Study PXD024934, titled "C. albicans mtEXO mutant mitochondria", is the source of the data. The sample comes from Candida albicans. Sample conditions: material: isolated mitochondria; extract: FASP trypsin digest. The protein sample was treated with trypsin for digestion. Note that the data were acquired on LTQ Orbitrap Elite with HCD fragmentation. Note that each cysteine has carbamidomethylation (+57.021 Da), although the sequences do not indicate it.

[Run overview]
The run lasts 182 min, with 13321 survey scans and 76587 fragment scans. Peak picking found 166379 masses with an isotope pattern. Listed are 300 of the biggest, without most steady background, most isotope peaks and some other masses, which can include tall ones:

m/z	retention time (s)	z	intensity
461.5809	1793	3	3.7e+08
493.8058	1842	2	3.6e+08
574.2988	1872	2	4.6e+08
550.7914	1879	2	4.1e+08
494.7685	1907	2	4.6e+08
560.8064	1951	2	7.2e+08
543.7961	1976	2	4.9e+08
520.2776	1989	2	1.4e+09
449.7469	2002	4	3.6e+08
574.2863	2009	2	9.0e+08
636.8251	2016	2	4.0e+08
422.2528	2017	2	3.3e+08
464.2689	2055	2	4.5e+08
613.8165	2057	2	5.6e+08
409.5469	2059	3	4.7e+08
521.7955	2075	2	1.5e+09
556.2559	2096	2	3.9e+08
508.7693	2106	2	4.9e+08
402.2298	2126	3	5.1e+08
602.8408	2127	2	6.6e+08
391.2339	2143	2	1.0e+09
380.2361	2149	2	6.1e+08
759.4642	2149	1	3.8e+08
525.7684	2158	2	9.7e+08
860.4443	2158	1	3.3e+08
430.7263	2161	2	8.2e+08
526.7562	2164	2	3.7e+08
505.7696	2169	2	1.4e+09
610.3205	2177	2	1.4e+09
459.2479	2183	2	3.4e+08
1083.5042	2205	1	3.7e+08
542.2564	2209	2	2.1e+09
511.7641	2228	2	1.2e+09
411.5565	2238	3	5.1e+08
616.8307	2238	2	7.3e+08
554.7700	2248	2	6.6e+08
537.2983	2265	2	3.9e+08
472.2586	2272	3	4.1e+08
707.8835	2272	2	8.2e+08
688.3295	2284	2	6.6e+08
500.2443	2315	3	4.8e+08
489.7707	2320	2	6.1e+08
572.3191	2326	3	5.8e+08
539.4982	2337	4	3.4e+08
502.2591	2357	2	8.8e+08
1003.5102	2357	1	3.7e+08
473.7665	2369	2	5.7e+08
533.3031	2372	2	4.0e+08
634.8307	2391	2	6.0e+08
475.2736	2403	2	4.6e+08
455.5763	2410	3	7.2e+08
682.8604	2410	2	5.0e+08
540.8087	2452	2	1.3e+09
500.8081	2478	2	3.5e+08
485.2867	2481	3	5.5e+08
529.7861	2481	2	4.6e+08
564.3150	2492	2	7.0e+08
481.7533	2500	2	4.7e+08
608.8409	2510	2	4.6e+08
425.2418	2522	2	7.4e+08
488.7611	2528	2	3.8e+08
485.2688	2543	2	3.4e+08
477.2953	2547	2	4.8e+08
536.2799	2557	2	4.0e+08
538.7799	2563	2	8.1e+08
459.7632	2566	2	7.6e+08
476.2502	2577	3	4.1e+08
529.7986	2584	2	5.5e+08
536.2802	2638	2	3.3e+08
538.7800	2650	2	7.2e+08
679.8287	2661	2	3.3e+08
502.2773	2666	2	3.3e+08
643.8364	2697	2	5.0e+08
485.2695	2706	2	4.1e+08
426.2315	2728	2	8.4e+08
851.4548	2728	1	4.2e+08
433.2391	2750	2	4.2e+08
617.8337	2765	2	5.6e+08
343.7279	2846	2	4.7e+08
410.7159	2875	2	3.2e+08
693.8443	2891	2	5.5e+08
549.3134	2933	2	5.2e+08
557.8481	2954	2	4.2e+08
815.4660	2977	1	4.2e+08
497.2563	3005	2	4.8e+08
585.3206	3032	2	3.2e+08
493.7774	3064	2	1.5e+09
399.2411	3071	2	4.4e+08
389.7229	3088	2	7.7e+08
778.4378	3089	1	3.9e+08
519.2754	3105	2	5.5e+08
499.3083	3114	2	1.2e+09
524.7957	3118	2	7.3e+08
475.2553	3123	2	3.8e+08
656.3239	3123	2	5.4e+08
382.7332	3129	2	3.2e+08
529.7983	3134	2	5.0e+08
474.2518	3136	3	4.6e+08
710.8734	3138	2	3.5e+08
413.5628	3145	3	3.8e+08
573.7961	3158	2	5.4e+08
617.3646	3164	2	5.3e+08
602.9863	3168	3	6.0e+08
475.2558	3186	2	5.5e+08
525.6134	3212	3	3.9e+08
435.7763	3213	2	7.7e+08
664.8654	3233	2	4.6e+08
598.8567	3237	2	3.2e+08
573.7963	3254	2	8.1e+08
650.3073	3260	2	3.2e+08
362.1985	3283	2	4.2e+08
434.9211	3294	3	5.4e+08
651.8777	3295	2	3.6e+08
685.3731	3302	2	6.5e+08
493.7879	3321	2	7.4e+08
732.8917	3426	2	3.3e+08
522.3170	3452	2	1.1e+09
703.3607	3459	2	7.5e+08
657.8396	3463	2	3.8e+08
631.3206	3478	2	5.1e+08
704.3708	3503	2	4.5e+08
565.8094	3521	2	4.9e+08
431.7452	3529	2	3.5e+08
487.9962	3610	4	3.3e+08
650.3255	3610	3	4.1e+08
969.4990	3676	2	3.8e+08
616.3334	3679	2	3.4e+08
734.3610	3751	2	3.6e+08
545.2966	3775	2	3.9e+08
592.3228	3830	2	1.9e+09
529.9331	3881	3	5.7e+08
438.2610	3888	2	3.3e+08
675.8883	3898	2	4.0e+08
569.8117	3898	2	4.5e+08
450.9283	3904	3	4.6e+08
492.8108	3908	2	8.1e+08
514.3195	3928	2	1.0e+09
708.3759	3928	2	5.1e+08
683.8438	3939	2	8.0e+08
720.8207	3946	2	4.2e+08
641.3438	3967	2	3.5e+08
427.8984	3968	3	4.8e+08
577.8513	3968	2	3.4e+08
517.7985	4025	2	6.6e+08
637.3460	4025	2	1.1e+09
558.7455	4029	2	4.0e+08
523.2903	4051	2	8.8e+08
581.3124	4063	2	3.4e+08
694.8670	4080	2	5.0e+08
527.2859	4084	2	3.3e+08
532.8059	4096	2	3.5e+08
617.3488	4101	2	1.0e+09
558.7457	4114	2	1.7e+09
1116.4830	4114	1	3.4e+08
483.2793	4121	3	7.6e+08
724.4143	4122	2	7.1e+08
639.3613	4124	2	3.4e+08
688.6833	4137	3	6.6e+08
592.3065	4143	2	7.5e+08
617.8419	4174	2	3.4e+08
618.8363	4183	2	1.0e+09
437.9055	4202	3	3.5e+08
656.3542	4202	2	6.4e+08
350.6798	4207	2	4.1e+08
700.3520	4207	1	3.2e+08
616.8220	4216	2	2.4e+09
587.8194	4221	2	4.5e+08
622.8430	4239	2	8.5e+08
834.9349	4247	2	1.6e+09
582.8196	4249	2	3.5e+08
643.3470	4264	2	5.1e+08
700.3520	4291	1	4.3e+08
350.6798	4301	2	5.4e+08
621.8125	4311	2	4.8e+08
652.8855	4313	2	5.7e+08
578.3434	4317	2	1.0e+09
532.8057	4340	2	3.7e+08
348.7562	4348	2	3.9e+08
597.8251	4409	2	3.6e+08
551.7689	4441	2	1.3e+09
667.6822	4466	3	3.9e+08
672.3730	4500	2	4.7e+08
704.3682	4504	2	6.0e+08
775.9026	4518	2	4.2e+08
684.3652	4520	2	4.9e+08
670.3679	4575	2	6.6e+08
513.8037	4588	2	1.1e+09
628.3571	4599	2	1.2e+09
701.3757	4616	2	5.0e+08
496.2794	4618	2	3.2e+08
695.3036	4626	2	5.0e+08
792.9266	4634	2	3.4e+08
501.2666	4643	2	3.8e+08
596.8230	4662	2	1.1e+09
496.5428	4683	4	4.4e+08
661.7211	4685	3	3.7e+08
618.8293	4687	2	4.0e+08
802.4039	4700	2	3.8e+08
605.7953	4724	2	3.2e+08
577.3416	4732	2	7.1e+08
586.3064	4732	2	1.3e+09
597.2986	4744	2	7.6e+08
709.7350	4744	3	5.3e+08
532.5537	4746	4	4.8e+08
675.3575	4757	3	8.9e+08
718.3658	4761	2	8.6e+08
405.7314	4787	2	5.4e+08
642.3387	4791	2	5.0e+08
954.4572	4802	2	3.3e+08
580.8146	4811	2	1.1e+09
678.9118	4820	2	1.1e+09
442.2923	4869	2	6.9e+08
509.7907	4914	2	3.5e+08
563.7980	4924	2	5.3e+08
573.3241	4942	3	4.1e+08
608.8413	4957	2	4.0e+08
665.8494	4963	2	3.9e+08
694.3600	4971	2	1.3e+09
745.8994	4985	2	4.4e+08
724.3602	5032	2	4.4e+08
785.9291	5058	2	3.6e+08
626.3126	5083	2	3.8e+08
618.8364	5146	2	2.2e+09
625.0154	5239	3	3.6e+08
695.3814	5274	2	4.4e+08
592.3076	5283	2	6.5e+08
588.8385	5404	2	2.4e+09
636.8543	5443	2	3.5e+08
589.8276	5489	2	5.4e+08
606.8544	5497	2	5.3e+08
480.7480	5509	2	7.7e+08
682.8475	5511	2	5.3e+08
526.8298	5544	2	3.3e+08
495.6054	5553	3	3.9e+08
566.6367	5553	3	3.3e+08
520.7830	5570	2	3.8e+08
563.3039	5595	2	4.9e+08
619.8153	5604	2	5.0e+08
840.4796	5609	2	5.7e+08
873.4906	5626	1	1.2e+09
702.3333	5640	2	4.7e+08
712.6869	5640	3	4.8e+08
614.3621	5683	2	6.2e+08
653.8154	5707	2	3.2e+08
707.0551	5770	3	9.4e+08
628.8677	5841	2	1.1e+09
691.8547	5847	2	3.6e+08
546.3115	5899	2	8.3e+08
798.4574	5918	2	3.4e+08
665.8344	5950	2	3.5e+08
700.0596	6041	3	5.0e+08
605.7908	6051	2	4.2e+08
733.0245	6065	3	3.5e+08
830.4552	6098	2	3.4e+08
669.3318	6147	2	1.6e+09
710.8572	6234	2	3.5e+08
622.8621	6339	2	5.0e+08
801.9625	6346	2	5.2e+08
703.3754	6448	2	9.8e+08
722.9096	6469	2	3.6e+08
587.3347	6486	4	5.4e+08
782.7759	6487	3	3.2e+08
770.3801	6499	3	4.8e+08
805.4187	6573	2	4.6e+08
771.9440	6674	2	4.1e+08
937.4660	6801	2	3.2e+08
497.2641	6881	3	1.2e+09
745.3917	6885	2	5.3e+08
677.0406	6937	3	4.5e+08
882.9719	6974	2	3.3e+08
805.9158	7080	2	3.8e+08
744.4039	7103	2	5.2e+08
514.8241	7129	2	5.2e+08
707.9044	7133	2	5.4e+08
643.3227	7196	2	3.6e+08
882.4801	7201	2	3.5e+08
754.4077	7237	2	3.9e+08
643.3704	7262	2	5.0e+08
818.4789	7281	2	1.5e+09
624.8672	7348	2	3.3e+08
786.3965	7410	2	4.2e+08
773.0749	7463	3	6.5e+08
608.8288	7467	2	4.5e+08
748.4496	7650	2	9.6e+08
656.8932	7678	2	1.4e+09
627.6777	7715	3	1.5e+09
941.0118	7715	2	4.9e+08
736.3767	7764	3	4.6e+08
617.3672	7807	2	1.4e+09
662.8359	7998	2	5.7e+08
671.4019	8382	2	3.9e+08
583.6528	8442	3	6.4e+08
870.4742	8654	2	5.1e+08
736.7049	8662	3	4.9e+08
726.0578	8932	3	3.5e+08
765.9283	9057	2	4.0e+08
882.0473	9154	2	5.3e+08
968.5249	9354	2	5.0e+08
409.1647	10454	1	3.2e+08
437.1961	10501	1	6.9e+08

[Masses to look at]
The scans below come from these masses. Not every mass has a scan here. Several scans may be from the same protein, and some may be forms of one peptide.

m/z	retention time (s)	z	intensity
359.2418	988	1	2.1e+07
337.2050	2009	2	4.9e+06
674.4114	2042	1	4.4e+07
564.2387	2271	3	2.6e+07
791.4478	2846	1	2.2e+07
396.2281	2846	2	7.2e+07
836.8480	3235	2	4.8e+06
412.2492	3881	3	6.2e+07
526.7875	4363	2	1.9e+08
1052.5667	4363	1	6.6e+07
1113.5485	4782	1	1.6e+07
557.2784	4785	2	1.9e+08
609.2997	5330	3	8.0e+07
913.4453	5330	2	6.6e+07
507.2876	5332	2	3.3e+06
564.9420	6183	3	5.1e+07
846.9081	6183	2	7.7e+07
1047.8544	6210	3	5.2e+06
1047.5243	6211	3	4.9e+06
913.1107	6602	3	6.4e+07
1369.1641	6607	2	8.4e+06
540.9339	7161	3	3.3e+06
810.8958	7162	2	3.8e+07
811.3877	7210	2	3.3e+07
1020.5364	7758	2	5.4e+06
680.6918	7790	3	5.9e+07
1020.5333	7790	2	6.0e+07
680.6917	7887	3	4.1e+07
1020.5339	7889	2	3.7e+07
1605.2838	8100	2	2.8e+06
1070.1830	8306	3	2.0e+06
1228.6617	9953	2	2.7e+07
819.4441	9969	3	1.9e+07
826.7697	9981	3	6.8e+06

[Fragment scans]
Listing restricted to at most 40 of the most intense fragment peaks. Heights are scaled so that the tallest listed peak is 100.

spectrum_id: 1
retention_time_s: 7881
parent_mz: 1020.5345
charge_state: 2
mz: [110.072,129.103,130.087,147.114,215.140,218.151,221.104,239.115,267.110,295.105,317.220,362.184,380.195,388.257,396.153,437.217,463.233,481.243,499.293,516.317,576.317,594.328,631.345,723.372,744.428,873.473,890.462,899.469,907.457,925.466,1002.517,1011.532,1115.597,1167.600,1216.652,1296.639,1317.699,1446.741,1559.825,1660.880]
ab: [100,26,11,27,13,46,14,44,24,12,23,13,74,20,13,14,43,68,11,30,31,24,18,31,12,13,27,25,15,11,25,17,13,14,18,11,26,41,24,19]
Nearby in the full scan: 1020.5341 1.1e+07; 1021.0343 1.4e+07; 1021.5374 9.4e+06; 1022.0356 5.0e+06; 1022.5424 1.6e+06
Peak labels:
110.072,H immonium
129.103,y1-18
130.087,y1-17
147.114,y1
215.140,a2
218.151,y2
221.104,int. HT-18
239.115,int. HT
267.110,int. EH
317.220,y3
362.184,b3-18
380.195,b3
388.257,y4
463.233,b4-18
481.243,b4
499.293,y5-17
516.317,y5
576.317,b5-18
594.328,b5
631.345,y6
723.372,b6
744.428,y7
873.473,y8
890.462,y16-18^2+
899.469,y16^2+
907.457,b8-18
925.466,b8
1002.517,y9
1011.532,parent-18^2+
1115.597,y10
1167.600,b10
1216.652,y11
1296.639,b11
1317.699,y12
1446.741,y13
1559.825,y14
1660.880,y15
Proposed sequence: IEHTIETTLEELDQAVAK
Certainty: near certain

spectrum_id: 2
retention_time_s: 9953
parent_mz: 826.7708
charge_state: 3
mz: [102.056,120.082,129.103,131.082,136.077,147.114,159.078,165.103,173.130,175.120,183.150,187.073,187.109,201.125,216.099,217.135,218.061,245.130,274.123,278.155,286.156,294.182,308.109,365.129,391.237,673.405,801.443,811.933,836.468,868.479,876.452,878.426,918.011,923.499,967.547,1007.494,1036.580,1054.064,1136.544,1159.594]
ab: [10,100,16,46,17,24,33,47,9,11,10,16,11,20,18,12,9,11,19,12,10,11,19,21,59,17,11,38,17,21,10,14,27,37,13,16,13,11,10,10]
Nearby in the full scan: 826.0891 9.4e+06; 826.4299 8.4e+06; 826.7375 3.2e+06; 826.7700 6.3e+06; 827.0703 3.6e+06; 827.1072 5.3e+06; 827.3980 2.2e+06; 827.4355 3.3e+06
Peak labels:
136.077,Y immonium
175.120,y1
187.109,b2
673.405,y7
811.933,y15^2+
836.468,y8
868.479,y16^2+
918.011,y17^2+
923.499,y9
967.547,y18^2+
1036.580,y10
Proposed sequence: VSADGDVVLPPLEQLSYSALLGGR with a sodium ion in place of a proton (+21.982 Da); the site is not settled
Certainty: toss-up

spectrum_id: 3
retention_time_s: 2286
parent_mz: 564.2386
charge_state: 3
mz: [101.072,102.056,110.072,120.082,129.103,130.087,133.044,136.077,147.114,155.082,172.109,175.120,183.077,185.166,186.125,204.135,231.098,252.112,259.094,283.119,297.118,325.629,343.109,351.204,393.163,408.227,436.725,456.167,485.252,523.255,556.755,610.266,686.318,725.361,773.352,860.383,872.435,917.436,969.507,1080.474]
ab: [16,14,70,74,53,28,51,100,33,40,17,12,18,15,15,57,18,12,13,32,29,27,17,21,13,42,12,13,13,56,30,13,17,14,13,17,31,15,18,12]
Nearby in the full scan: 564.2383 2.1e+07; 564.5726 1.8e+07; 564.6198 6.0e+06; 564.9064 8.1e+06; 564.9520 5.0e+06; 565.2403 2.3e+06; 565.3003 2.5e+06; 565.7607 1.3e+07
Peak labels:
101.072,a1
110.072,H immonium
120.082,F immonium
129.103,y1-18
130.087,y1-17
133.044,C(cam) immonium
136.077,Y immonium
147.114,y1
172.109,a2
183.077,b2-17
186.125,y2-18
204.135,y2
252.112,int. GGH
297.118,b6-18^2+
325.629,b7-18^2+
343.109,b3-17
351.204,y3
408.227,y4
456.167,b5-18
523.255,y5
686.318,y6
773.352,y7
860.383,y8
1080.474,y10
Proposed sequence: QACGGHGYSSYN[Deamidated]GFGK
Certainty: near certain

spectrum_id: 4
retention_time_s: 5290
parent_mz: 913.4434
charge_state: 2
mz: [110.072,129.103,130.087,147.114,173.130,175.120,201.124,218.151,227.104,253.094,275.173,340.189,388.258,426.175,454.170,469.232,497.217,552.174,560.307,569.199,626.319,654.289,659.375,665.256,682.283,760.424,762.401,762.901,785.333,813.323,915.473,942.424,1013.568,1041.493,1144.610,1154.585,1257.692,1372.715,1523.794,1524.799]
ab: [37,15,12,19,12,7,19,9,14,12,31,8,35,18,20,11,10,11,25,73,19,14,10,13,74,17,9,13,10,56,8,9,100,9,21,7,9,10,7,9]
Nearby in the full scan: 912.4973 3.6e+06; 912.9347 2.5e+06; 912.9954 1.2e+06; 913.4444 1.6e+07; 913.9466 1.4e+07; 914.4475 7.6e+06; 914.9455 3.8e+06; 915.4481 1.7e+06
Peak labels:
110.072,H immonium
129.103,y1-18
130.087,y1-17
147.114,y1
201.124,y2-17
218.151,y2
253.094,int. HD
275.173,y3
388.258,y4
426.175,a4
454.170,b4
497.217,int. HDLM
552.174,b5-17
560.307,y6
569.199,b5
654.289,a6
659.375,y7
665.256,b6-17
682.283,b6
760.424,y8
785.333,a7
813.323,b7
1013.568,y11
1144.610,y12
1257.692,y13
1372.715,y14
Proposed sequence: DSNHDLMPGVTVGDIGAK
Certainty: near certain

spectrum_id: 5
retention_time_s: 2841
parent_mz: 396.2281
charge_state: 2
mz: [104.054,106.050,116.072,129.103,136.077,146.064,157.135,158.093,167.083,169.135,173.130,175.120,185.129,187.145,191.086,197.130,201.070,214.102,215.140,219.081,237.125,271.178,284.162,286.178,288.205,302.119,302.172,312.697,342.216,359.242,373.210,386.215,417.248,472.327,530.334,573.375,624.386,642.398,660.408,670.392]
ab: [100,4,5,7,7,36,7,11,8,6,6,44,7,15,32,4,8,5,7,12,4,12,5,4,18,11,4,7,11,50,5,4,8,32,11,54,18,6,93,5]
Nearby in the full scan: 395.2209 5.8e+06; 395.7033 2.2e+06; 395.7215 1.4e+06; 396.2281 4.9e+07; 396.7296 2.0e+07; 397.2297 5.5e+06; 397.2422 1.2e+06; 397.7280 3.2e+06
Peak labels:
104.054,M immonium
157.135,int. IA-28
158.093,y1-17
175.120,y1
185.129,int. IA
187.145,int. TI-28
191.086,a2
197.130,int. TI-18
201.070,b2-18
215.140,int. TI
219.081,b2
271.178,y2-17
284.162,int. STI-18
286.178,int. TIA
288.205,y2
302.119,b3-18
302.172,int. STI
342.216,y3-17
359.242,y3
373.210,int. STIA
472.327,y4
573.375,y5
642.398,y6-18
660.408,y6
Proposed sequence: MSTIALR
Certainty: near certain

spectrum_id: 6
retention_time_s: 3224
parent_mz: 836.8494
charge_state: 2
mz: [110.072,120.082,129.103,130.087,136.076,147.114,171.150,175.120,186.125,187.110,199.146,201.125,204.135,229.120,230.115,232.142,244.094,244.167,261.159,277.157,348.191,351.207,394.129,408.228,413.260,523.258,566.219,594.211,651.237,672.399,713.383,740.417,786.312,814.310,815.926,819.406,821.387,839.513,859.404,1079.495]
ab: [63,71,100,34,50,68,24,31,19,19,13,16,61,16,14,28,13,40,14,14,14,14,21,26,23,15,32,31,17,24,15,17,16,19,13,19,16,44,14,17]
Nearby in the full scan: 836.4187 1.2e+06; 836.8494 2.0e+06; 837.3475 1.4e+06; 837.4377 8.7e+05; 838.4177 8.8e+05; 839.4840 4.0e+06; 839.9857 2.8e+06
Relative to scan 3, this peptide measures about 18.01 Da lighter. Recurring here: scan 3's y1, y2, y3 and y4.
Peak labels:
110.072,H immonium
120.082,F immonium
129.103,y1-18
130.087,y1-17
136.076,Y immonium
147.114,y1
186.125,y2-18
187.110,y2-17
204.135,y2
351.207,y3
408.228,y4
566.219,a6
594.211,b6
651.237,b7
786.312,a8
814.310,b8
859.404,y8
1079.495,y10
Proposed sequence: [Gln->pyro-Glu]-QACGGHGYSSYNGFGK
Certainty: very likely

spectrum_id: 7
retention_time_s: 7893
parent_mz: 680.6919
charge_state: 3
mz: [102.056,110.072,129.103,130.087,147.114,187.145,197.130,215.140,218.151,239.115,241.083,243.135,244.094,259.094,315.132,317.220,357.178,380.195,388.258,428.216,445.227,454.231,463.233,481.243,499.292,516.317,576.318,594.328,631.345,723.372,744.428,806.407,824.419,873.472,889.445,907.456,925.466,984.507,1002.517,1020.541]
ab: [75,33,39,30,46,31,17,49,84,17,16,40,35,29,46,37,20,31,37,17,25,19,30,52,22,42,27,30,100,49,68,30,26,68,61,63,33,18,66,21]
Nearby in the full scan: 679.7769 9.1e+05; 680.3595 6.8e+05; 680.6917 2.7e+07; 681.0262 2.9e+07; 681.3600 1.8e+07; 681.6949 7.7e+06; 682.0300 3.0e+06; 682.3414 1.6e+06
Same neutral mass as scan 1, in a different charge state and at about the same time. Recurring here: that scan's y2, y3, y4, y5, y6, y7, y8 and y9.
Peak labels:
102.056,E immonium
110.072,H immonium
129.103,y1-18
130.087,y1-17
147.114,y1
215.140,a2
218.151,y2
239.115,int. HT
241.083,int. EE-18
243.135,b2
244.094,int. DQ
259.094,int. EE
315.132,int. DQA
317.220,y3
357.178,int. LDQ
380.195,b3
388.258,y4
428.216,int. LDQA
454.231,b8-18^2+
463.233,b8^2+
481.243,b4
499.292,y5-17
516.317,y5
576.318,b5-18
594.328,b5
631.345,y6
723.372,b6
744.428,y7
806.407,b7-18
824.419,b7
873.472,y8
907.456,b8-18
925.466,b8
984.507,y9-18
1002.517,y9
1020.541,b9-18
Proposed sequence: IEHTIETTLEELDQAVAK
Certainty: near certain

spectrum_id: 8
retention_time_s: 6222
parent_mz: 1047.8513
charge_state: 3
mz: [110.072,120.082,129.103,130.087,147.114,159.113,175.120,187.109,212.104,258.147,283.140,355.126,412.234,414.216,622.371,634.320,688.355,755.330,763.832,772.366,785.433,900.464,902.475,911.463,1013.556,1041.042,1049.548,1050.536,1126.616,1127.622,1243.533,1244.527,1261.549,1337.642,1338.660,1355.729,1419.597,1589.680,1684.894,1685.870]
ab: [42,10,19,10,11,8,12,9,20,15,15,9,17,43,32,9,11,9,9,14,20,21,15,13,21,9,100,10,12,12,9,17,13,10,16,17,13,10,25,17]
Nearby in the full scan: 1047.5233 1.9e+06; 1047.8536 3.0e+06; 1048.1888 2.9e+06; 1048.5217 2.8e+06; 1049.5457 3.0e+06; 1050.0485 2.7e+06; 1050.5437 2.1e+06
Peak labels:
110.072,H immonium
120.082,F immonium
129.103,y1-18
130.087,y1-17
147.114,y1
212.104,int. PN
258.147,y2-17
283.140,int. PNA
412.234,y3
622.371,y5
763.832,b14-17^2+
772.366,b7-17
785.433,y6
900.464,y7
1013.556,y8
1126.616,y9
1127.622,y9 isotope
1243.533,b11-18
1244.527,b11-17
1261.549,b11
1355.729,y11
Proposed sequence: QFKGDNVDQNDPNALETQLIDYPLHQK at M+1
Certainty: likely
Alternative assignments: QFKGDNVDQNDPN[Deamidated]ALETQLIDYPLHQK [long shot]
Deamidation and a 13C precursor both add about 1 Da.

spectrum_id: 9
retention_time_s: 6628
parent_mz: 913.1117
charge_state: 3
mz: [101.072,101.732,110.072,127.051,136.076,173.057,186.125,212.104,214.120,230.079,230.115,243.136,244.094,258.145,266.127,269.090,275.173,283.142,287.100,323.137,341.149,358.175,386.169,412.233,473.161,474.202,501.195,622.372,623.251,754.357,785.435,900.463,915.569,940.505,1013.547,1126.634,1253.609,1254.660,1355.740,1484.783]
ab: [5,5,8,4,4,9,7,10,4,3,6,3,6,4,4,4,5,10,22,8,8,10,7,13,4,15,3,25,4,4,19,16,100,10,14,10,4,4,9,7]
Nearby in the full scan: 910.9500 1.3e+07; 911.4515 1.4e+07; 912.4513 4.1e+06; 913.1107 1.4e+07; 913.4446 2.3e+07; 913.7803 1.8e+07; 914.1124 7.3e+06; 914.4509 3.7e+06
Peak labels:
101.072,Q immonium
110.072,H immonium
136.076,Y immonium
173.057,b2
186.125,int. NV-28
212.104,int. PN
214.120,int. NV
230.079,int. DN
230.115,int. TQ
243.136,int. LE
244.094,int. DQ
258.145,y2-17
266.127,int. HQ
269.090,b3-18
275.173,y2
283.142,int. PNA
287.100,b3
358.175,a4
386.169,b4
412.233,y3
501.195,b5
622.372,y5
785.435,y6
900.463,y7
940.505,y16^2+
1013.547,y8
1126.634,y9
1355.740,y11
1484.783,y12
Proposed sequence: GDNVDQNDPNALETQLIDYPLHQK
Certainty: near certain

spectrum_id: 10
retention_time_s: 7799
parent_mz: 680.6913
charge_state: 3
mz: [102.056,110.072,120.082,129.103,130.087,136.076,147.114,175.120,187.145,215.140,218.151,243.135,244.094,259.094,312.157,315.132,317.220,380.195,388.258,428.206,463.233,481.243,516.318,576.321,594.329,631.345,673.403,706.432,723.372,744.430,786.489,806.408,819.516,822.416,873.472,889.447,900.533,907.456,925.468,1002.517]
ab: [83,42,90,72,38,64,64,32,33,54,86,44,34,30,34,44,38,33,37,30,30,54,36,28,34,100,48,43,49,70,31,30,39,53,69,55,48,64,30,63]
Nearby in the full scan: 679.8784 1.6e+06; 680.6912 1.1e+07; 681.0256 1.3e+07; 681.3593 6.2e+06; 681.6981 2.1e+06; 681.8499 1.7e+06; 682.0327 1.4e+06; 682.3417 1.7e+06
Same precursor as scan 7, but 2 min earlier. Recurring here: that scan's y2, y3, y4, y5, y6, y7, y8 and y9.
Peak labels:
102.056,E immonium
110.072,H immonium
129.103,y1-18
130.087,y1-17
147.114,y1
215.140,a2
218.151,y2
243.135,b2
244.094,int. DQ
259.094,int. EE
315.132,int. DQA
317.220,y3
380.195,b3
388.258,y4
463.233,b8^2+
481.243,b4
516.318,y5
576.321,b5-18
594.329,b5
631.345,y6
723.372,b6
744.430,y7
806.408,b7-18
873.472,y8
907.456,b8-18
925.468,b8
1002.517,y9
Proposed sequence: IEHTIETTLEELDQAVAK
Certainty: near certain

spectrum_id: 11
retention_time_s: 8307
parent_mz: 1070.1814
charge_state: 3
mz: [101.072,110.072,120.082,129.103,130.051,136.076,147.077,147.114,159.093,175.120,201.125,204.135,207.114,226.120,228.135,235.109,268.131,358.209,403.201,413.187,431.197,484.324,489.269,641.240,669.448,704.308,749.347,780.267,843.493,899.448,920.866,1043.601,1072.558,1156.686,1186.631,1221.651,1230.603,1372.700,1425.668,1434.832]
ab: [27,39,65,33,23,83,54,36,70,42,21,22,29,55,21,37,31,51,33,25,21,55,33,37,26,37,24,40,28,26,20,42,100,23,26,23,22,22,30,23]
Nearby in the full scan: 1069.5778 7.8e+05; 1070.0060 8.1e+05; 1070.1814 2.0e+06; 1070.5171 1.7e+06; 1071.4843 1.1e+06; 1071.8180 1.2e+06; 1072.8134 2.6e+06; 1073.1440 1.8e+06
Peak labels:
101.072,Q immonium
136.076,Y immonium
159.093,W immonium
175.120,y1
207.114,a2
235.109,b2
484.324,y4
669.448,y6
1043.601,y10
1156.686,y11
1230.603,y22^2+
Proposed sequence: AYNDWVVQCTWEGDN[Deamidated]NVLGMSVGKPIVR
Certainty: long shot
Alternative assignments: AYNDWVVQCTWEGDNN[Deamidated]VLGMSVGKPIVR [long shot]; AYNDWVVQ[Deamidated]CTWEGDNNVLGMSVGKPIVR [long shot]; AYN[Deamidated]DWVVQCTWEGDNNVLGMSVGKPIVR [long shot]
The doubt is over which residue is modified.

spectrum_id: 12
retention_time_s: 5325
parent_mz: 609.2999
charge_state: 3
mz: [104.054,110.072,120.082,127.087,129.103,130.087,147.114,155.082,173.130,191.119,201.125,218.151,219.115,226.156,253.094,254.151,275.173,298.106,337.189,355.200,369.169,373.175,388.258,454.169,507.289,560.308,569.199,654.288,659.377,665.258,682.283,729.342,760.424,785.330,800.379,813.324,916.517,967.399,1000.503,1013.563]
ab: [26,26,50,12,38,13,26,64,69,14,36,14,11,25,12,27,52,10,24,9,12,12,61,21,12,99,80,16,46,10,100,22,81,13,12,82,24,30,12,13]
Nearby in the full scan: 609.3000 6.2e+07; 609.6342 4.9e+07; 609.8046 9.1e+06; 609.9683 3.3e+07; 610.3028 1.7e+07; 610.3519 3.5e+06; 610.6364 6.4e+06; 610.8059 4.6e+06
The same neutral mass as scan 4, in a different charge state. The peaks in common include that scan's y1, y2, y3, y4, y6, y7, y8 and y11.
Peak labels:
104.054,M immonium
110.072,H immonium
127.087,int. PG-28
129.103,y1-18
130.087,y1-17
147.114,y1
155.082,int. PG
201.125,y2-17
218.151,y2
253.094,int. HD
254.151,int. PGV
275.173,y3
355.200,int. PGVT
373.175,int. TVGD
388.258,y4
454.169,b4
507.289,y11^2+
560.308,y6
569.199,b5
654.288,a6
659.377,y7
665.258,b6-17
682.283,b6
760.424,y8
785.330,a7
813.324,b7
916.517,y10
967.399,b9
1013.563,y11
Proposed sequence: DSNHDLMPGVTVGDIGAK
Certainty: near certain

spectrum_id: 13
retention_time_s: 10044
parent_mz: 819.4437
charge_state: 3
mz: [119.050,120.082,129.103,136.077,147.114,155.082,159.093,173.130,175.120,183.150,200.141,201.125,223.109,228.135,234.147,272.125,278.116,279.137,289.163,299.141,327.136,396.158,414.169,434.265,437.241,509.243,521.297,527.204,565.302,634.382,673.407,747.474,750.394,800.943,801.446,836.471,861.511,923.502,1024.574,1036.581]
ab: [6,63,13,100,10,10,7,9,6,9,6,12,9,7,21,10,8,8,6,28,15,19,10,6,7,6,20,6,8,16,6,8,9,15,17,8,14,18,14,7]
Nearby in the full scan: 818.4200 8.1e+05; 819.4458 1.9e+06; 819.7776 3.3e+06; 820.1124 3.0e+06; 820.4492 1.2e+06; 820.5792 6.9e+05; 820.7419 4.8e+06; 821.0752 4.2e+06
Peak labels:
136.077,Y immonium
175.120,y1
228.135,int. LGG
272.125,int. GDV
289.163,y3
437.241,int. PPLE
565.302,int. PPLEQ
673.407,y7
800.943,y15^2+
801.446,y15^2+ isotope
836.471,y8
923.502,y9
1036.581,y10
Proposed sequence: VSADGDVVLPPLEQLSYSALLGGR
Certainty: very likely

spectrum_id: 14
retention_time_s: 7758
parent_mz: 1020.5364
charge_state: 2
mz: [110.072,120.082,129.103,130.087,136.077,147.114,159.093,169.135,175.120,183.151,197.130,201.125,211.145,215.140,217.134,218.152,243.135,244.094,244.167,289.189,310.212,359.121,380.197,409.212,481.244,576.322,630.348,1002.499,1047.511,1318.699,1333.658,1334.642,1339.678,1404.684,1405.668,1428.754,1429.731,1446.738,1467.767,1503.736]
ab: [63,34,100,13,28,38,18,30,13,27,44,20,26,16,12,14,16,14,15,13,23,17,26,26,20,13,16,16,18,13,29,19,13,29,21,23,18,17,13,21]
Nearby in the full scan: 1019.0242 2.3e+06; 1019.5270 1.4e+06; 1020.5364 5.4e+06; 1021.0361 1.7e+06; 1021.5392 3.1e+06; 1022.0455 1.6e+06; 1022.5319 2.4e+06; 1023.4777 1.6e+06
Same precursor as scan 1, but 2 min earlier. Recurring here: that scan's b3, b4, y1, y2, y9 and y13.
Peak labels:
110.072,H immonium
129.103,y1-18
130.087,y1-17
147.114,y1
201.125,y2-17
215.140,a2
218.152,y2
243.135,b2
380.197,b3
481.244,b4
576.322,b5-18
1002.499,y9
1429.731,y13-17
1446.738,y13
Proposed sequence: IEHTIETTLEELDQAVAK
Certainty: very likely

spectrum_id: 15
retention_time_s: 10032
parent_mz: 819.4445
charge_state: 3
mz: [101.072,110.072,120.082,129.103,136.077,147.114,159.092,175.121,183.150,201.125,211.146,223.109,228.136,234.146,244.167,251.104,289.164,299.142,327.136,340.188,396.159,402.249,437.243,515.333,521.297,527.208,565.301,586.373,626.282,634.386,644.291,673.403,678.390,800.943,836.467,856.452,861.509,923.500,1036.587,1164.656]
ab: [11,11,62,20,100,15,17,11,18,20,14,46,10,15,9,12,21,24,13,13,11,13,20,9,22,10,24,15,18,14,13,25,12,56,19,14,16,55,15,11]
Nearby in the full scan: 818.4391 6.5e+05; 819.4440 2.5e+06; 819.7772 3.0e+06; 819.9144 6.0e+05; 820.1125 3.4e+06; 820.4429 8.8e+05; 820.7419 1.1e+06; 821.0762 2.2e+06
Same precursor as scan 13 and at about the same time. Recurring here: scan 13's y1, y3, y7, y8, y9, y10 and y15^2+.
Peak labels:
101.072,Q immonium
136.077,Y immonium
175.121,y1
183.150,int. LP-28
201.125,int. LS
211.146,int. LP
223.109,int. SY-28
228.136,int. LGG
251.104,int. SY
289.164,y3
340.188,int. PLE
402.249,y4
437.243,int. PPLE
515.333,y5
527.208,b6-18
565.301,int. PPLEQ
586.373,y6
626.282,b7-18
644.291,b7
673.403,y7
678.390,int. PPLEQL
800.943,y15^2+
836.467,y8
856.452,b9
923.500,y9
1036.587,y10
1164.656,y11
Proposed sequence: VSADGDVVLPPLEQLSYSALLGGR
Certainty: near certain

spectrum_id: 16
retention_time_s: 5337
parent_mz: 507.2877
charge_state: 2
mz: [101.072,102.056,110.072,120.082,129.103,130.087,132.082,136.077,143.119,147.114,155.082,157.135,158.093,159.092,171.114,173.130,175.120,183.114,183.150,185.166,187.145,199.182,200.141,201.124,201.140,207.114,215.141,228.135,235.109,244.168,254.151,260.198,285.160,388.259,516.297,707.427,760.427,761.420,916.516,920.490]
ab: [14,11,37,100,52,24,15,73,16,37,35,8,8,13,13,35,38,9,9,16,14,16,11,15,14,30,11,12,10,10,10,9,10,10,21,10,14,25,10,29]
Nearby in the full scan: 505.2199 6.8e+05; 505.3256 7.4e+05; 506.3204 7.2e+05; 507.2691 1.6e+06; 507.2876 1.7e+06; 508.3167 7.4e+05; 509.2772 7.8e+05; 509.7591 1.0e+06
Relative to scan 4, the neutral mass is about 812.31 Da lighter. Recurring here: scan 4's y1, y4 and y8.
Peak labels:
129.103,y1-18
130.087,y1-17
147.114,y1
155.082,b2
200.141,y2-18
201.124,y2-17
254.151,b3
388.259,y4
760.427,y8
916.516,y10
Proposed sequence: PGVTVGDIGAK
Certainty: near certain

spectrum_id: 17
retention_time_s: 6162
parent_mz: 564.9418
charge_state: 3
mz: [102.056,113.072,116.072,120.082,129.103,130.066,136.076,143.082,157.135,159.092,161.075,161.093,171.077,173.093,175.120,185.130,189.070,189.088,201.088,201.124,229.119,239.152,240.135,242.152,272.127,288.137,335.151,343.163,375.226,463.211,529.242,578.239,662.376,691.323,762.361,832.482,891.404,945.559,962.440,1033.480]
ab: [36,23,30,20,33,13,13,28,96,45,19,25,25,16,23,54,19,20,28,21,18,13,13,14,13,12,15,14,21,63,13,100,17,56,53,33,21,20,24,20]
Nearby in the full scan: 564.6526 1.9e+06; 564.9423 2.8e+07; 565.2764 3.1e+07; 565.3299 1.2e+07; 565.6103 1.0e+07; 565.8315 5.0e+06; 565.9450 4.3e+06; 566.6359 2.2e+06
Peak labels:
102.056,E immonium
143.082,int. AA
157.135,int. LA-28
159.092,W immonium
161.093,a2
171.077,b2-18
173.093,int. TA
175.120,y1
185.130,int. LA
189.088,b2
201.088,int. AE
201.124,int. ID-28
229.119,int. ID
272.127,int. AAE
288.137,int. TW
335.151,y2
343.163,b4-18
463.211,y3
529.242,b5-18
578.239,y4
691.323,y5
762.361,y6
891.404,y7
962.440,y8
1033.480,y9
Proposed sequence: STATWLAAEAIDQCR
Certainty: near certain

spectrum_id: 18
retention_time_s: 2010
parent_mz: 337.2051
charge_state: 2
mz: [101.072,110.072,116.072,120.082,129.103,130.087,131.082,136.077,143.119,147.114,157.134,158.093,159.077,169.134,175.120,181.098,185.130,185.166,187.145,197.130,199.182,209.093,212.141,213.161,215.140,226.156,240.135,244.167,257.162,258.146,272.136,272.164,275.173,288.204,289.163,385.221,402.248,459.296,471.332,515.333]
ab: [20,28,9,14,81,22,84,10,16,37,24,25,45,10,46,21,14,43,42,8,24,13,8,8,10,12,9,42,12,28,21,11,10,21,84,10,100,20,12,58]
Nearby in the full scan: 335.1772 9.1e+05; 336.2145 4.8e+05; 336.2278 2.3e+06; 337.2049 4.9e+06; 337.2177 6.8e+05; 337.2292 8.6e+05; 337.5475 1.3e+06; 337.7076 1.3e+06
Against scan 15, the neutral mass is about 1782.92 Da lighter. The peaks in common include scan 15's y1, y3, y4 and y5.
Peak labels:
131.082,a2
157.134,int. AL-28
158.093,y1-17
159.077,b2
175.120,y1
185.130,int. AL
244.167,a3
272.136,y3-17
272.164,b3
289.163,y3
385.221,y4-17
402.248,y4
515.333,y5
Proposed sequence: SALLGGR
Certainty: toss-up
Alternative assignments: SALIGGR [long shot]
These differ only by I and L, which have the same mass.

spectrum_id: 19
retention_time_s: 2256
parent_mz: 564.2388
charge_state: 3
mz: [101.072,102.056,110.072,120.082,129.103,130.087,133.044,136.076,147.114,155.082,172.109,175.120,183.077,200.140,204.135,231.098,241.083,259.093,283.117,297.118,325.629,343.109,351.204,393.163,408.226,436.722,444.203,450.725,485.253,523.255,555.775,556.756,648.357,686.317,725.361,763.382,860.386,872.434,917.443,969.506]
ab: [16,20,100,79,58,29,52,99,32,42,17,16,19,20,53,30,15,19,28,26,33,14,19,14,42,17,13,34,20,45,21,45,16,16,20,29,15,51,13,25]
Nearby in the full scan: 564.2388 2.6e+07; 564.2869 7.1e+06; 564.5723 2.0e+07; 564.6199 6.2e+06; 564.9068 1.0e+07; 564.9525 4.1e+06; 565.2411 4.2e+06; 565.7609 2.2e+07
Same precursor as scan 3. Shared peaks include scan 3's y1, y2, y3, y4, y5, y6 and y8.
Peak labels:
101.072,a1
110.072,H immonium
120.082,F immonium
129.103,y1-18
130.087,y1-17
133.044,C(cam) immonium
136.076,Y immonium
147.114,y1
172.109,a2
183.077,b2-17
204.135,y2
297.118,b6-18^2+
325.629,b7-18^2+
343.109,b3-17
351.204,y3
408.226,y4
523.255,y5
686.317,y6
860.386,y8
Proposed sequence: QACGGHGYSSYN[Deamidated]GFGK
Certainty: very likely

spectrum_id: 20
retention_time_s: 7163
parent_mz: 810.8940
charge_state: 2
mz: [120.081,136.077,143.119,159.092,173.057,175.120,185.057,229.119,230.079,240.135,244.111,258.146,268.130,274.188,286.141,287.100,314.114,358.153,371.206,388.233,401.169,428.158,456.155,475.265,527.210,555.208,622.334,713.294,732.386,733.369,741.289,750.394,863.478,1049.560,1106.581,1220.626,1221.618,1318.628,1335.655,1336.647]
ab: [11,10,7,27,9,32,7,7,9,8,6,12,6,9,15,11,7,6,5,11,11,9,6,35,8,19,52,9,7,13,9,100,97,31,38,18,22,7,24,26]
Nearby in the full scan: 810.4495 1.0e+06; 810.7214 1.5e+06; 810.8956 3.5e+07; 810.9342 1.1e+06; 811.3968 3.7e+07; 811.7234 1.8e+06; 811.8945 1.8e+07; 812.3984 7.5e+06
Peak labels:
120.081,F immonium
159.092,W immonium
173.057,b2
175.120,y1
229.119,int. ID
230.079,int. DN
244.111,int. GW
258.146,a3
268.130,b3-18
274.188,y2
286.141,b3
287.100,int. DNG
358.153,int. NGW
371.206,y3-17
388.233,y3
401.169,b4
475.265,y4
555.208,b6-17
622.334,y5
732.386,y6-18
733.369,y6-17
741.289,b7-17
750.394,y6
863.478,y7
1049.560,y8
1106.581,y9
1220.626,y10
1318.628,y11-17
1335.655,y11
1336.647,y11 isotope
Proposed sequence: DGIDNGWIQFSNVR
Certainty: near certain

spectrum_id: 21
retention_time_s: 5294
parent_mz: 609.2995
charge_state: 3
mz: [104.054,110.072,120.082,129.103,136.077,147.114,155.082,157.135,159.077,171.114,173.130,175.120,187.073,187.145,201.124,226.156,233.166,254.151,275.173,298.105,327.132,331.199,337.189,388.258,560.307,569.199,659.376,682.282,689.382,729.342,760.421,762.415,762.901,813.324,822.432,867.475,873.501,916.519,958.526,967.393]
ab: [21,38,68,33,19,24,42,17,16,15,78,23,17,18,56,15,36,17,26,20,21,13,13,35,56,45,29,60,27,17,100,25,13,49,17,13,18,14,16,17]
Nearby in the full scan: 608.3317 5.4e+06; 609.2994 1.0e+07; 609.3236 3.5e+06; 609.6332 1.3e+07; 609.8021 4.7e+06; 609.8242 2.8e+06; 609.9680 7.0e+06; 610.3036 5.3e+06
Same precursor as scan 12. The peaks in common include scan 12's b9, y1, y3, y4, y6, y7, y8 and y10.
Peak labels:
104.054,M immonium
110.072,H immonium
129.103,y1-18
147.114,y1
155.082,int. PG
171.114,int. IG
201.124,y2-17
254.151,int. PGV
275.173,y3
388.258,y4
560.307,y6
569.199,b5
659.376,y7
682.282,b6
760.421,y8
813.324,b7
916.519,y10
967.393,b9
Proposed sequence: DSNHDLMPGVTVGDIGAK
Certainty: near certain

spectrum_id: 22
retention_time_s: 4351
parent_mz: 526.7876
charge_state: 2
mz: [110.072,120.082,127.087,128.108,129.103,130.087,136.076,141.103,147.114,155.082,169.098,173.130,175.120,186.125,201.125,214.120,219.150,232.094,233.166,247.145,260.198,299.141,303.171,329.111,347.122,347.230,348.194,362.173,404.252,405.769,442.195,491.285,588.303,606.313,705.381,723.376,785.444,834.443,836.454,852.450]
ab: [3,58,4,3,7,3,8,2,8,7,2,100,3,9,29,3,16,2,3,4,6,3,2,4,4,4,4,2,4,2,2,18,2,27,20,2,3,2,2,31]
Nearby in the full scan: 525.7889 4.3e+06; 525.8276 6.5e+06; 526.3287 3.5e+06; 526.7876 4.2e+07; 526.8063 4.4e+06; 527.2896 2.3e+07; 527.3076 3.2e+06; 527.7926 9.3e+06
Peak labels:
120.082,F immonium
129.103,y1-18
130.087,y1-17
147.114,y1
173.130,a2
201.125,b2
219.150,int. FV-28
232.094,int. SGS
247.145,int. FV
260.198,y2
347.122,int. DSGS
347.230,y3
348.194,b3
362.173,int. FVD
404.252,y4
491.285,y5
588.303,y6-18
606.313,y6
705.381,y7
834.443,y8-18
852.450,y8
Proposed sequence: SLFVDSGSLK
Certainty: near certain

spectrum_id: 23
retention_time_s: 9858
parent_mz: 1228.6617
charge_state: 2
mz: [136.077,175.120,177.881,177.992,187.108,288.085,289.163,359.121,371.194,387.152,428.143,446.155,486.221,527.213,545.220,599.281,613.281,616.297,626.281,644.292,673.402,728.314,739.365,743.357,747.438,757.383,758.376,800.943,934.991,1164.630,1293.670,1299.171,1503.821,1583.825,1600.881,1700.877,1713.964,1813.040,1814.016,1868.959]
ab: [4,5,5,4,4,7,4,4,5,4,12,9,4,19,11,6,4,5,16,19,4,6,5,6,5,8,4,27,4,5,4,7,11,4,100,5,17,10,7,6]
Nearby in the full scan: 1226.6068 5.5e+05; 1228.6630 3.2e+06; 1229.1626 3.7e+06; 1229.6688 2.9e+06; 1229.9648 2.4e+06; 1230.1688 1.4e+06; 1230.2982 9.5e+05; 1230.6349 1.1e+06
Same neutral mass as scan 13, at another charge, but 3 min earlier. The peaks in common include scan 13's y1, y3, y7 and y15^2+.
Peak labels:
136.077,Y immonium
175.120,y1
187.108,b2
288.085,int. DGD
289.163,y3
359.121,int. ADGD
371.194,int. LEQ
387.152,int. DGDV
527.213,b6-18
545.220,b6
616.297,a7
626.281,b7-18
644.292,b7
673.402,y7
743.357,b8
800.943,y15^2+
1164.630,y11
1293.670,y12
1503.821,y14
1583.825,y15-17
1600.881,y15
1713.964,y16
1813.040,y17
Proposed sequence: VSADGDVVLPPLEQLSYSALLGGR
Certainty: very likely

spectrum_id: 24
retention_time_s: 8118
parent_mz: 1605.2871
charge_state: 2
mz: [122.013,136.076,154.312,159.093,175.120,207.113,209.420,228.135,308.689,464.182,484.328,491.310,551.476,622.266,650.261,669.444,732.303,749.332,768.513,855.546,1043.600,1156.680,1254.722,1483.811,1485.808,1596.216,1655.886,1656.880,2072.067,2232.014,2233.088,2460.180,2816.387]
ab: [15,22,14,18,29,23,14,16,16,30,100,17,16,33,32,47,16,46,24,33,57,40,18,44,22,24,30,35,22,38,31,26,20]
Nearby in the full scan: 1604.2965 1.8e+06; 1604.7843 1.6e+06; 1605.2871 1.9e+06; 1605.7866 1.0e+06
Peak labels:
136.076,Y immonium
159.093,W immonium
175.120,y1
207.113,a2
228.135,int. VQ
464.182,b4
484.328,y4
622.266,a5
650.261,b5
669.444,y6
732.303,b6-17
749.332,b6
768.513,y7
855.546,y8
1043.600,y10
1156.680,y11
1655.886,y16
1656.880,y16 isotope
2072.067,y19
Proposed sequence: AYNDWVVQCTWEGDNNVLGMSVGKPIVR at M+2
Certainty: toss-up
Alternative assignments: AYNDWVVQCTWEGDN[Deamidated]NVLGMSVGKPIVR at M+1 [long shot]; AYNDWVVQCTWEGDNN[Deamidated]VLGMSVGKPIVR at M+1 [long shot]
Deamidation and a 13C precursor both add about 1 Da.

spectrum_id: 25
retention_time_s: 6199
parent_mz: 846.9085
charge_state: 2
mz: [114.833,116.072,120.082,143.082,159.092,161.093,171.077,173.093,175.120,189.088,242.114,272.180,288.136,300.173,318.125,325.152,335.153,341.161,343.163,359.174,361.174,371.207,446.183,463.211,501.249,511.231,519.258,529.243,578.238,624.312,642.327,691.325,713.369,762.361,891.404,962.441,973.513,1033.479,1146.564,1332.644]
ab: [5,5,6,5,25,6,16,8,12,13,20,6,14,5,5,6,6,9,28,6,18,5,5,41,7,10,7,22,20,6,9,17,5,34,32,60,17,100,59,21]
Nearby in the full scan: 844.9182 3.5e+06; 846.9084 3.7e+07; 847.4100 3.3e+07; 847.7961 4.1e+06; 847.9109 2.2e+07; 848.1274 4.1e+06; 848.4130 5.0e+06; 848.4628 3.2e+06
The same neutral mass as scan 17, at another charge. Shared peaks include that scan's y2, y3, y4, y5, y6, y7, y8 and y9.
Peak labels:
143.082,int. AA
159.092,W immonium
161.093,a2
171.077,b2-18
173.093,int. TA
175.120,y1
189.088,b2
242.114,b3-18
272.180,int. WL-28
288.136,int. TW
300.173,int. WL
318.125,y2-17
335.153,y2
341.161,int. ATW-18
343.163,b4-18
359.174,int. ATW
361.174,b4
371.207,int. WLA
446.183,y3-17
463.211,y3
529.243,b5-18
578.238,y4
642.327,b6-18
691.325,y5
713.369,b7-18
762.361,y6
891.404,y7
962.441,y8
1033.479,y9
1146.564,y10
1332.644,y11
Proposed sequence: STATWLAAEAIDQCR
Certainty: near certain

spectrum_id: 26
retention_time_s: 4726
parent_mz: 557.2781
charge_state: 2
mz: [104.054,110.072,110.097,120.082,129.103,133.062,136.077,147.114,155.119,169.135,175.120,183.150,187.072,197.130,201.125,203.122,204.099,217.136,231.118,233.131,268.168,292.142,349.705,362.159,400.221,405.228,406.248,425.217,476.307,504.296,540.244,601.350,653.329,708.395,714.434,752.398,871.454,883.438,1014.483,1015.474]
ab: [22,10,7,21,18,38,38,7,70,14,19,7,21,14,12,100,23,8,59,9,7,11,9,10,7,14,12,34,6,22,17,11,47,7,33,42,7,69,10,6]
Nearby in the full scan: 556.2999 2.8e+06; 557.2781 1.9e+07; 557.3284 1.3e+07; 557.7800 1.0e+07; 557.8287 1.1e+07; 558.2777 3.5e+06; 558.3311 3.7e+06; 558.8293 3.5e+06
Peak labels:
104.054,M immonium
136.077,Y immonium
175.120,y1
203.122,a2
231.118,b2
362.159,b3
425.217,y3
540.244,y4
653.329,y5
752.398,y6
883.438,y7
1014.483,y8
Proposed sequence: VMMVLDSYR
Certainty: near certain

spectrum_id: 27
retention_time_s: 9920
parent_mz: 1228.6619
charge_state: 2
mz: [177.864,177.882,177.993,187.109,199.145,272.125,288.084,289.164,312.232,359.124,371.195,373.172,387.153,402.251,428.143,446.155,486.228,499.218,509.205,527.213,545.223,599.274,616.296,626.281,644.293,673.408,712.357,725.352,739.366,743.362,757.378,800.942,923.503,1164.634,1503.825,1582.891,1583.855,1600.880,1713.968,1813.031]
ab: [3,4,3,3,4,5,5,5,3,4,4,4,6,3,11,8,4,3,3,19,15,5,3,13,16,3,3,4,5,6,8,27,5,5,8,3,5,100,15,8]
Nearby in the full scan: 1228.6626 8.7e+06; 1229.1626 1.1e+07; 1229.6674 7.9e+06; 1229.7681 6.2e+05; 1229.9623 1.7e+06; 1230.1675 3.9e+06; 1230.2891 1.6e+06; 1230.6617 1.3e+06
The same neutral mass as scan 13, in a different charge state, but 2 min earlier. Shared peaks include scan 13's y3, y7, y9 and y15^2+.
Peak labels:
187.109,b2
199.145,int. VV
272.125,int. GDV
288.084,int. DGD
289.164,y3
312.232,int. VVL
359.124,int. ADGD
371.195,int. LEQ
373.172,b4
387.153,int. DGDV
402.251,y4
527.213,b6-18
545.223,b6
616.296,a7
626.281,b7-18
644.293,b7
673.408,y7
725.352,b8-18
743.362,b8
800.942,y15^2+
923.503,y9
1164.634,y11
1503.825,y14
1583.855,y15-17
1600.880,y15
1713.968,y16
1813.031,y17
Proposed sequence: VSADGDVVLPPLEQLSYSALLGGR
Certainty: near certain

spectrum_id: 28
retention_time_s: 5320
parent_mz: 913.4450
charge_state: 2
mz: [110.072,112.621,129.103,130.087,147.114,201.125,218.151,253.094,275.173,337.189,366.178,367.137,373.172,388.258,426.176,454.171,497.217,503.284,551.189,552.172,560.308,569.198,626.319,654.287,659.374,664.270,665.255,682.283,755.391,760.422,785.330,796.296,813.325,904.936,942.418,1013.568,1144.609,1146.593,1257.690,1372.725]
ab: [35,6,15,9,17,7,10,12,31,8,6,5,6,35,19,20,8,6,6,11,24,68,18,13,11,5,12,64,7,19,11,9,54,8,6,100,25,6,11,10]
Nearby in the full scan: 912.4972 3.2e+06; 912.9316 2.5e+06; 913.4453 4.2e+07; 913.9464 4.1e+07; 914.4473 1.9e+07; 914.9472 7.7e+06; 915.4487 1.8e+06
The same neutral mass as scan 21, in a different charge state and at about the same time. Shared peaks include scan 21's b6, b7, y1, y3, y4, y6, y7 and y8.
Peak labels:
110.072,H immonium
129.103,y1-18
130.087,y1-17
147.114,y1
201.125,y2-17
218.151,y2
253.094,int. HD
275.173,y3
366.178,int. HDL
367.137,int. NHD
373.172,int. TVGD
388.258,y4
426.176,a4
454.171,b4
497.217,int. HDLM
503.284,y5
551.189,b5-18
552.172,b5-17
560.308,y6
569.198,b5
654.287,a6
659.374,y7
664.270,b6-18
665.255,b6-17
682.283,b6
755.391,y15^2+
760.422,y8
785.330,a7
796.296,b7-17
813.325,b7
904.936,parent-17^2+
1013.568,y11
1144.609,y12
1257.690,y13
1372.725,y14
Proposed sequence: DSNHDLMPGVTVGDIGAK
Certainty: near certain

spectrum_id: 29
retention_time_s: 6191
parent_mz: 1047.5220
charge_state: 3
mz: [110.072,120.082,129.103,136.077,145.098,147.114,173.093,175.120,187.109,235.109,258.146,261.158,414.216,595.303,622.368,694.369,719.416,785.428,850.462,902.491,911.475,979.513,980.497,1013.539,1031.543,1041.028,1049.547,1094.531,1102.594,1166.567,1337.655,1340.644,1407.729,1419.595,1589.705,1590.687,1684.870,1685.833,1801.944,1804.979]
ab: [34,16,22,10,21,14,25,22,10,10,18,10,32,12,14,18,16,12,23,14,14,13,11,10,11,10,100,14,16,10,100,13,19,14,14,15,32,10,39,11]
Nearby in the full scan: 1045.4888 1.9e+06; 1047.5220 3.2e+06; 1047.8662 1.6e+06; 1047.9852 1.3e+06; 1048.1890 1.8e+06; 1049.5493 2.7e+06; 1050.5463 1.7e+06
Against scan 9, this peptide measures about 403.23 Da heavier. The peaks in common include that scan's y5, y6 and y8.
Peak labels:
110.072,H immonium
120.082,F immonium
129.103,y1-18
136.077,Y immonium
147.114,y1
258.146,y2-17
622.368,y5
785.428,y6
1013.539,y8
1340.644,y23^2+
Proposed sequence: QFKGDNVDQNDPNALETQLIDYPLHQK
Certainty: toss-up

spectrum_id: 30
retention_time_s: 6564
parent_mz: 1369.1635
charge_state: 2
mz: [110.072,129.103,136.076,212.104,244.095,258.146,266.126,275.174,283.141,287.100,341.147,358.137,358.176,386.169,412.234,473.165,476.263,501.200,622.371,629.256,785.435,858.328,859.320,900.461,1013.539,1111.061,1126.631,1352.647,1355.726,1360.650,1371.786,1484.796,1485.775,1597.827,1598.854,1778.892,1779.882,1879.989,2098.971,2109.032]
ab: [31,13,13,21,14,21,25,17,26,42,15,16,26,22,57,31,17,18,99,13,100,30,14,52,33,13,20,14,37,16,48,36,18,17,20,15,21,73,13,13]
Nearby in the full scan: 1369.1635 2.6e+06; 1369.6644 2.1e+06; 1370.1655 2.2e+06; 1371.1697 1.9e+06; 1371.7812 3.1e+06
Same neutral mass as scan 9, in a different charge state. Shared peaks include scan 9's y3, y5, y6, y7, y8, y9, y11 and y12.
Peak labels:
110.072,H immonium
129.103,y1-18
136.076,Y immonium
212.104,int. PN
244.095,int. DQ
258.146,y2-17
266.126,int. HQ
275.174,y2
283.141,int. PNA
287.100,b3
358.137,int. DQN
358.176,a4
386.169,b4
412.234,y3
473.165,int. DQND
476.263,int. PLHQ
501.200,b5
622.371,y5
629.256,b6
785.435,y6
858.328,b8
900.461,y7
1013.539,y8
1126.631,y9
1355.726,y11
1360.650,parent-17^2+
1484.796,y12
1879.989,y16
Proposed sequence: GDNVDQNDPNALETQLIDYPLHQK
Certainty: near certain

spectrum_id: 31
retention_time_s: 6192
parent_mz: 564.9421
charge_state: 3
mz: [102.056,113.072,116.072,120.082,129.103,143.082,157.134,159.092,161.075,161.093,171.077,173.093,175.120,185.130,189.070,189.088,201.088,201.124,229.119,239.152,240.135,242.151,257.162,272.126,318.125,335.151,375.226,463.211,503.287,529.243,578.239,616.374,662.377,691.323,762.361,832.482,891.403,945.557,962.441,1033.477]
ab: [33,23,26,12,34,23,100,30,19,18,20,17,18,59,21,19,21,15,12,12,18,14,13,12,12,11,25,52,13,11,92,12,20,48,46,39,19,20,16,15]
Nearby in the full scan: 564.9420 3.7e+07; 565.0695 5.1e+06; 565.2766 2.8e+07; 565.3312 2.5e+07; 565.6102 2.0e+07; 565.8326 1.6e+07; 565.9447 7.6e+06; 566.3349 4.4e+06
Same precursor as scan 17. Recurring here: that scan's y2, y3, y4, y5, y6, y7, y8 and y9.
Peak labels:
102.056,E immonium
143.082,int. AA
157.134,int. LA-28
159.092,W immonium
161.093,a2
171.077,b2-18
173.093,int. TA
175.120,y1
185.130,int. LA
189.088,b2
201.088,int. AE
201.124,int. ID-28
229.119,int. ID
272.126,int. AAE
318.125,y2-17
335.151,y2
463.211,y3
529.243,b5-18
578.239,y4
691.323,y5
762.361,y6
891.403,y7
962.441,y8
1033.477,y9
Proposed sequence: STATWLAAEAIDQCR
Certainty: near certain

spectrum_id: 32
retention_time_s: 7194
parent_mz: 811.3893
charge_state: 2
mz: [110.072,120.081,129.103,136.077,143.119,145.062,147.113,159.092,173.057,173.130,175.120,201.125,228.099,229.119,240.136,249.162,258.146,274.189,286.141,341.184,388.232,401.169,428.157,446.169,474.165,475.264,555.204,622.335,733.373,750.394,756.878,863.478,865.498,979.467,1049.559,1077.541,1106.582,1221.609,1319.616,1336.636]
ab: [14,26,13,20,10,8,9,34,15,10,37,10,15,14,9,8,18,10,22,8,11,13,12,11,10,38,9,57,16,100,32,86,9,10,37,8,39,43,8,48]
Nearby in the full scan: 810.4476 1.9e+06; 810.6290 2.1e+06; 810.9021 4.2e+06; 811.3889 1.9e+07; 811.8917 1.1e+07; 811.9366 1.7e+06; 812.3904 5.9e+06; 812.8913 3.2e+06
Against scan 20, the neutral mass is about 0.99 Da heavier. The peaks in common include scan 20's y2, y3, y4, y5, y6, y7, y8 and y9. Moved by the same mass: scan 20's y10 to 1221.609, y11 to 1336.636.
Peak labels:
120.081,F immonium
145.062,a2
159.092,W immonium
173.057,b2
175.120,y1
201.125,int. ID-28
229.119,int. ID
258.146,a3
274.189,y2
286.141,b3
388.232,y3
401.169,b4
474.165,int. DN[Deamidated]GW
475.264,y4
555.204,b6-18
622.335,y5
733.373,y6-17
750.394,y6
863.478,y7
1049.559,y8
1106.582,y9
1221.609,y10
1319.616,y11-17
1336.636,y11
Proposed sequence: DGIDN[Deamidated]GWIQFSNVR
Certainty: near certain

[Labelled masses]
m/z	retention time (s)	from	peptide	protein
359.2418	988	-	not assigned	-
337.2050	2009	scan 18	SALLGGR (I or L uncertain)	POX1-3
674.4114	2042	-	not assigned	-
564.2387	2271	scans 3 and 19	QACGGHGYSSYN[Deamidated]GFGK	POX1-3
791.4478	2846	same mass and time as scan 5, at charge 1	MSTIALR	POX1-3
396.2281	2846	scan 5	MSTIALR	POX1-3
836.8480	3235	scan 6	[Gln->pyro-Glu]-QACGGHGYSSYNGFGK	POX1-3
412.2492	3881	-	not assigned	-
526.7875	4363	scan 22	SLFVDSGSLK	POX1-3
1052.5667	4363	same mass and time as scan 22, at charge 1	SLFVDSGSLK	POX1-3
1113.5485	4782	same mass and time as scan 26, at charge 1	VMMVLDSYR	POX1-3
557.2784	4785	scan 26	VMMVLDSYR	POX1-3
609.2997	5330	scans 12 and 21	DSNHDLMPGVTVGDIGAK	POX1-3
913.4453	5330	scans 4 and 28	DSNHDLMPGVTVGDIGAK	POX1-3
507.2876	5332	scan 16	PGVTVGDIGAK	POX1-3
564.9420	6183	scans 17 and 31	STATWLAAEAIDQCR	POX1-3
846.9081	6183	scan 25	STATWLAAEAIDQCR	POX1-3
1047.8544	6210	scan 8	QFKGDNVDQNDPNALETQLIDYPLHQK at M+1 (uncertain)	POX1-3
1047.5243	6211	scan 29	QFKGDNVDQNDPNALETQLIDYPLHQK (uncertain)	POX1-3, if the peptide is right
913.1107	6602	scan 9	GDNVDQNDPNALETQLIDYPLHQK	POX1-3
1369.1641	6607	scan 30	GDNVDQNDPNALETQLIDYPLHQK	POX1-3
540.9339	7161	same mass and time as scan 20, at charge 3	DGIDNGWIQFSNVR	POX1-3
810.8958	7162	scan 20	DGIDNGWIQFSNVR	POX1-3
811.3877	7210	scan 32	DGIDN[Deamidated]GWIQFSNVR	POX1-3
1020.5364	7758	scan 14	IEHTIETTLEELDQAVAK	POX1-3
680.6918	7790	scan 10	IEHTIETTLEELDQAVAK	POX1-3
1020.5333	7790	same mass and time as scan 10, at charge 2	IEHTIETTLEELDQAVAK	POX1-3
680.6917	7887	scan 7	IEHTIETTLEELDQAVAK	POX1-3
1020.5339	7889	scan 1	IEHTIETTLEELDQAVAK	POX1-3
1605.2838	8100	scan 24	AYNDWVVQCTWEGDNNVLGMSVGKPIVR at M+2 (uncertain)	POX1-3
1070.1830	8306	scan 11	AYNDWVVQCTWEGDN[Deamidated]NVLGMSVGKPIVR (site uncertain)	POX1-3
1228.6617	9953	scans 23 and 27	VSADGDVVLPPLEQLSYSALLGGR	POX1-3
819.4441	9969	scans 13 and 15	VSADGDVVLPPLEQLSYSALLGGR	POX1-3
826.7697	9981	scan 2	VSADGDVVLPPLEQLSYSALLGGR plus a sodium ion in place of a proton (+21.982 Da), site not determined (only a guess)	POX1-3, if the peptide is right

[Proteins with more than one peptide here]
- Scans 1, 3, 4, 5, 6, 7, 8, 9, 10, 11, 12, 13, 14, 15, 16, 17, 18, 19, 20, 21, 22, 23, 24, 25, 26, 27, 28, 30, 31 and 32: 14 peptides of Acyl-coenzyme A oxidase (POX1-3, Q5AJD9). These scans cover residues 230-247, 251-264, 277-309, 314-320, 327-353, 372-389 and 404-472 of its 709 residues. Scans 2 and 29 may belong here too.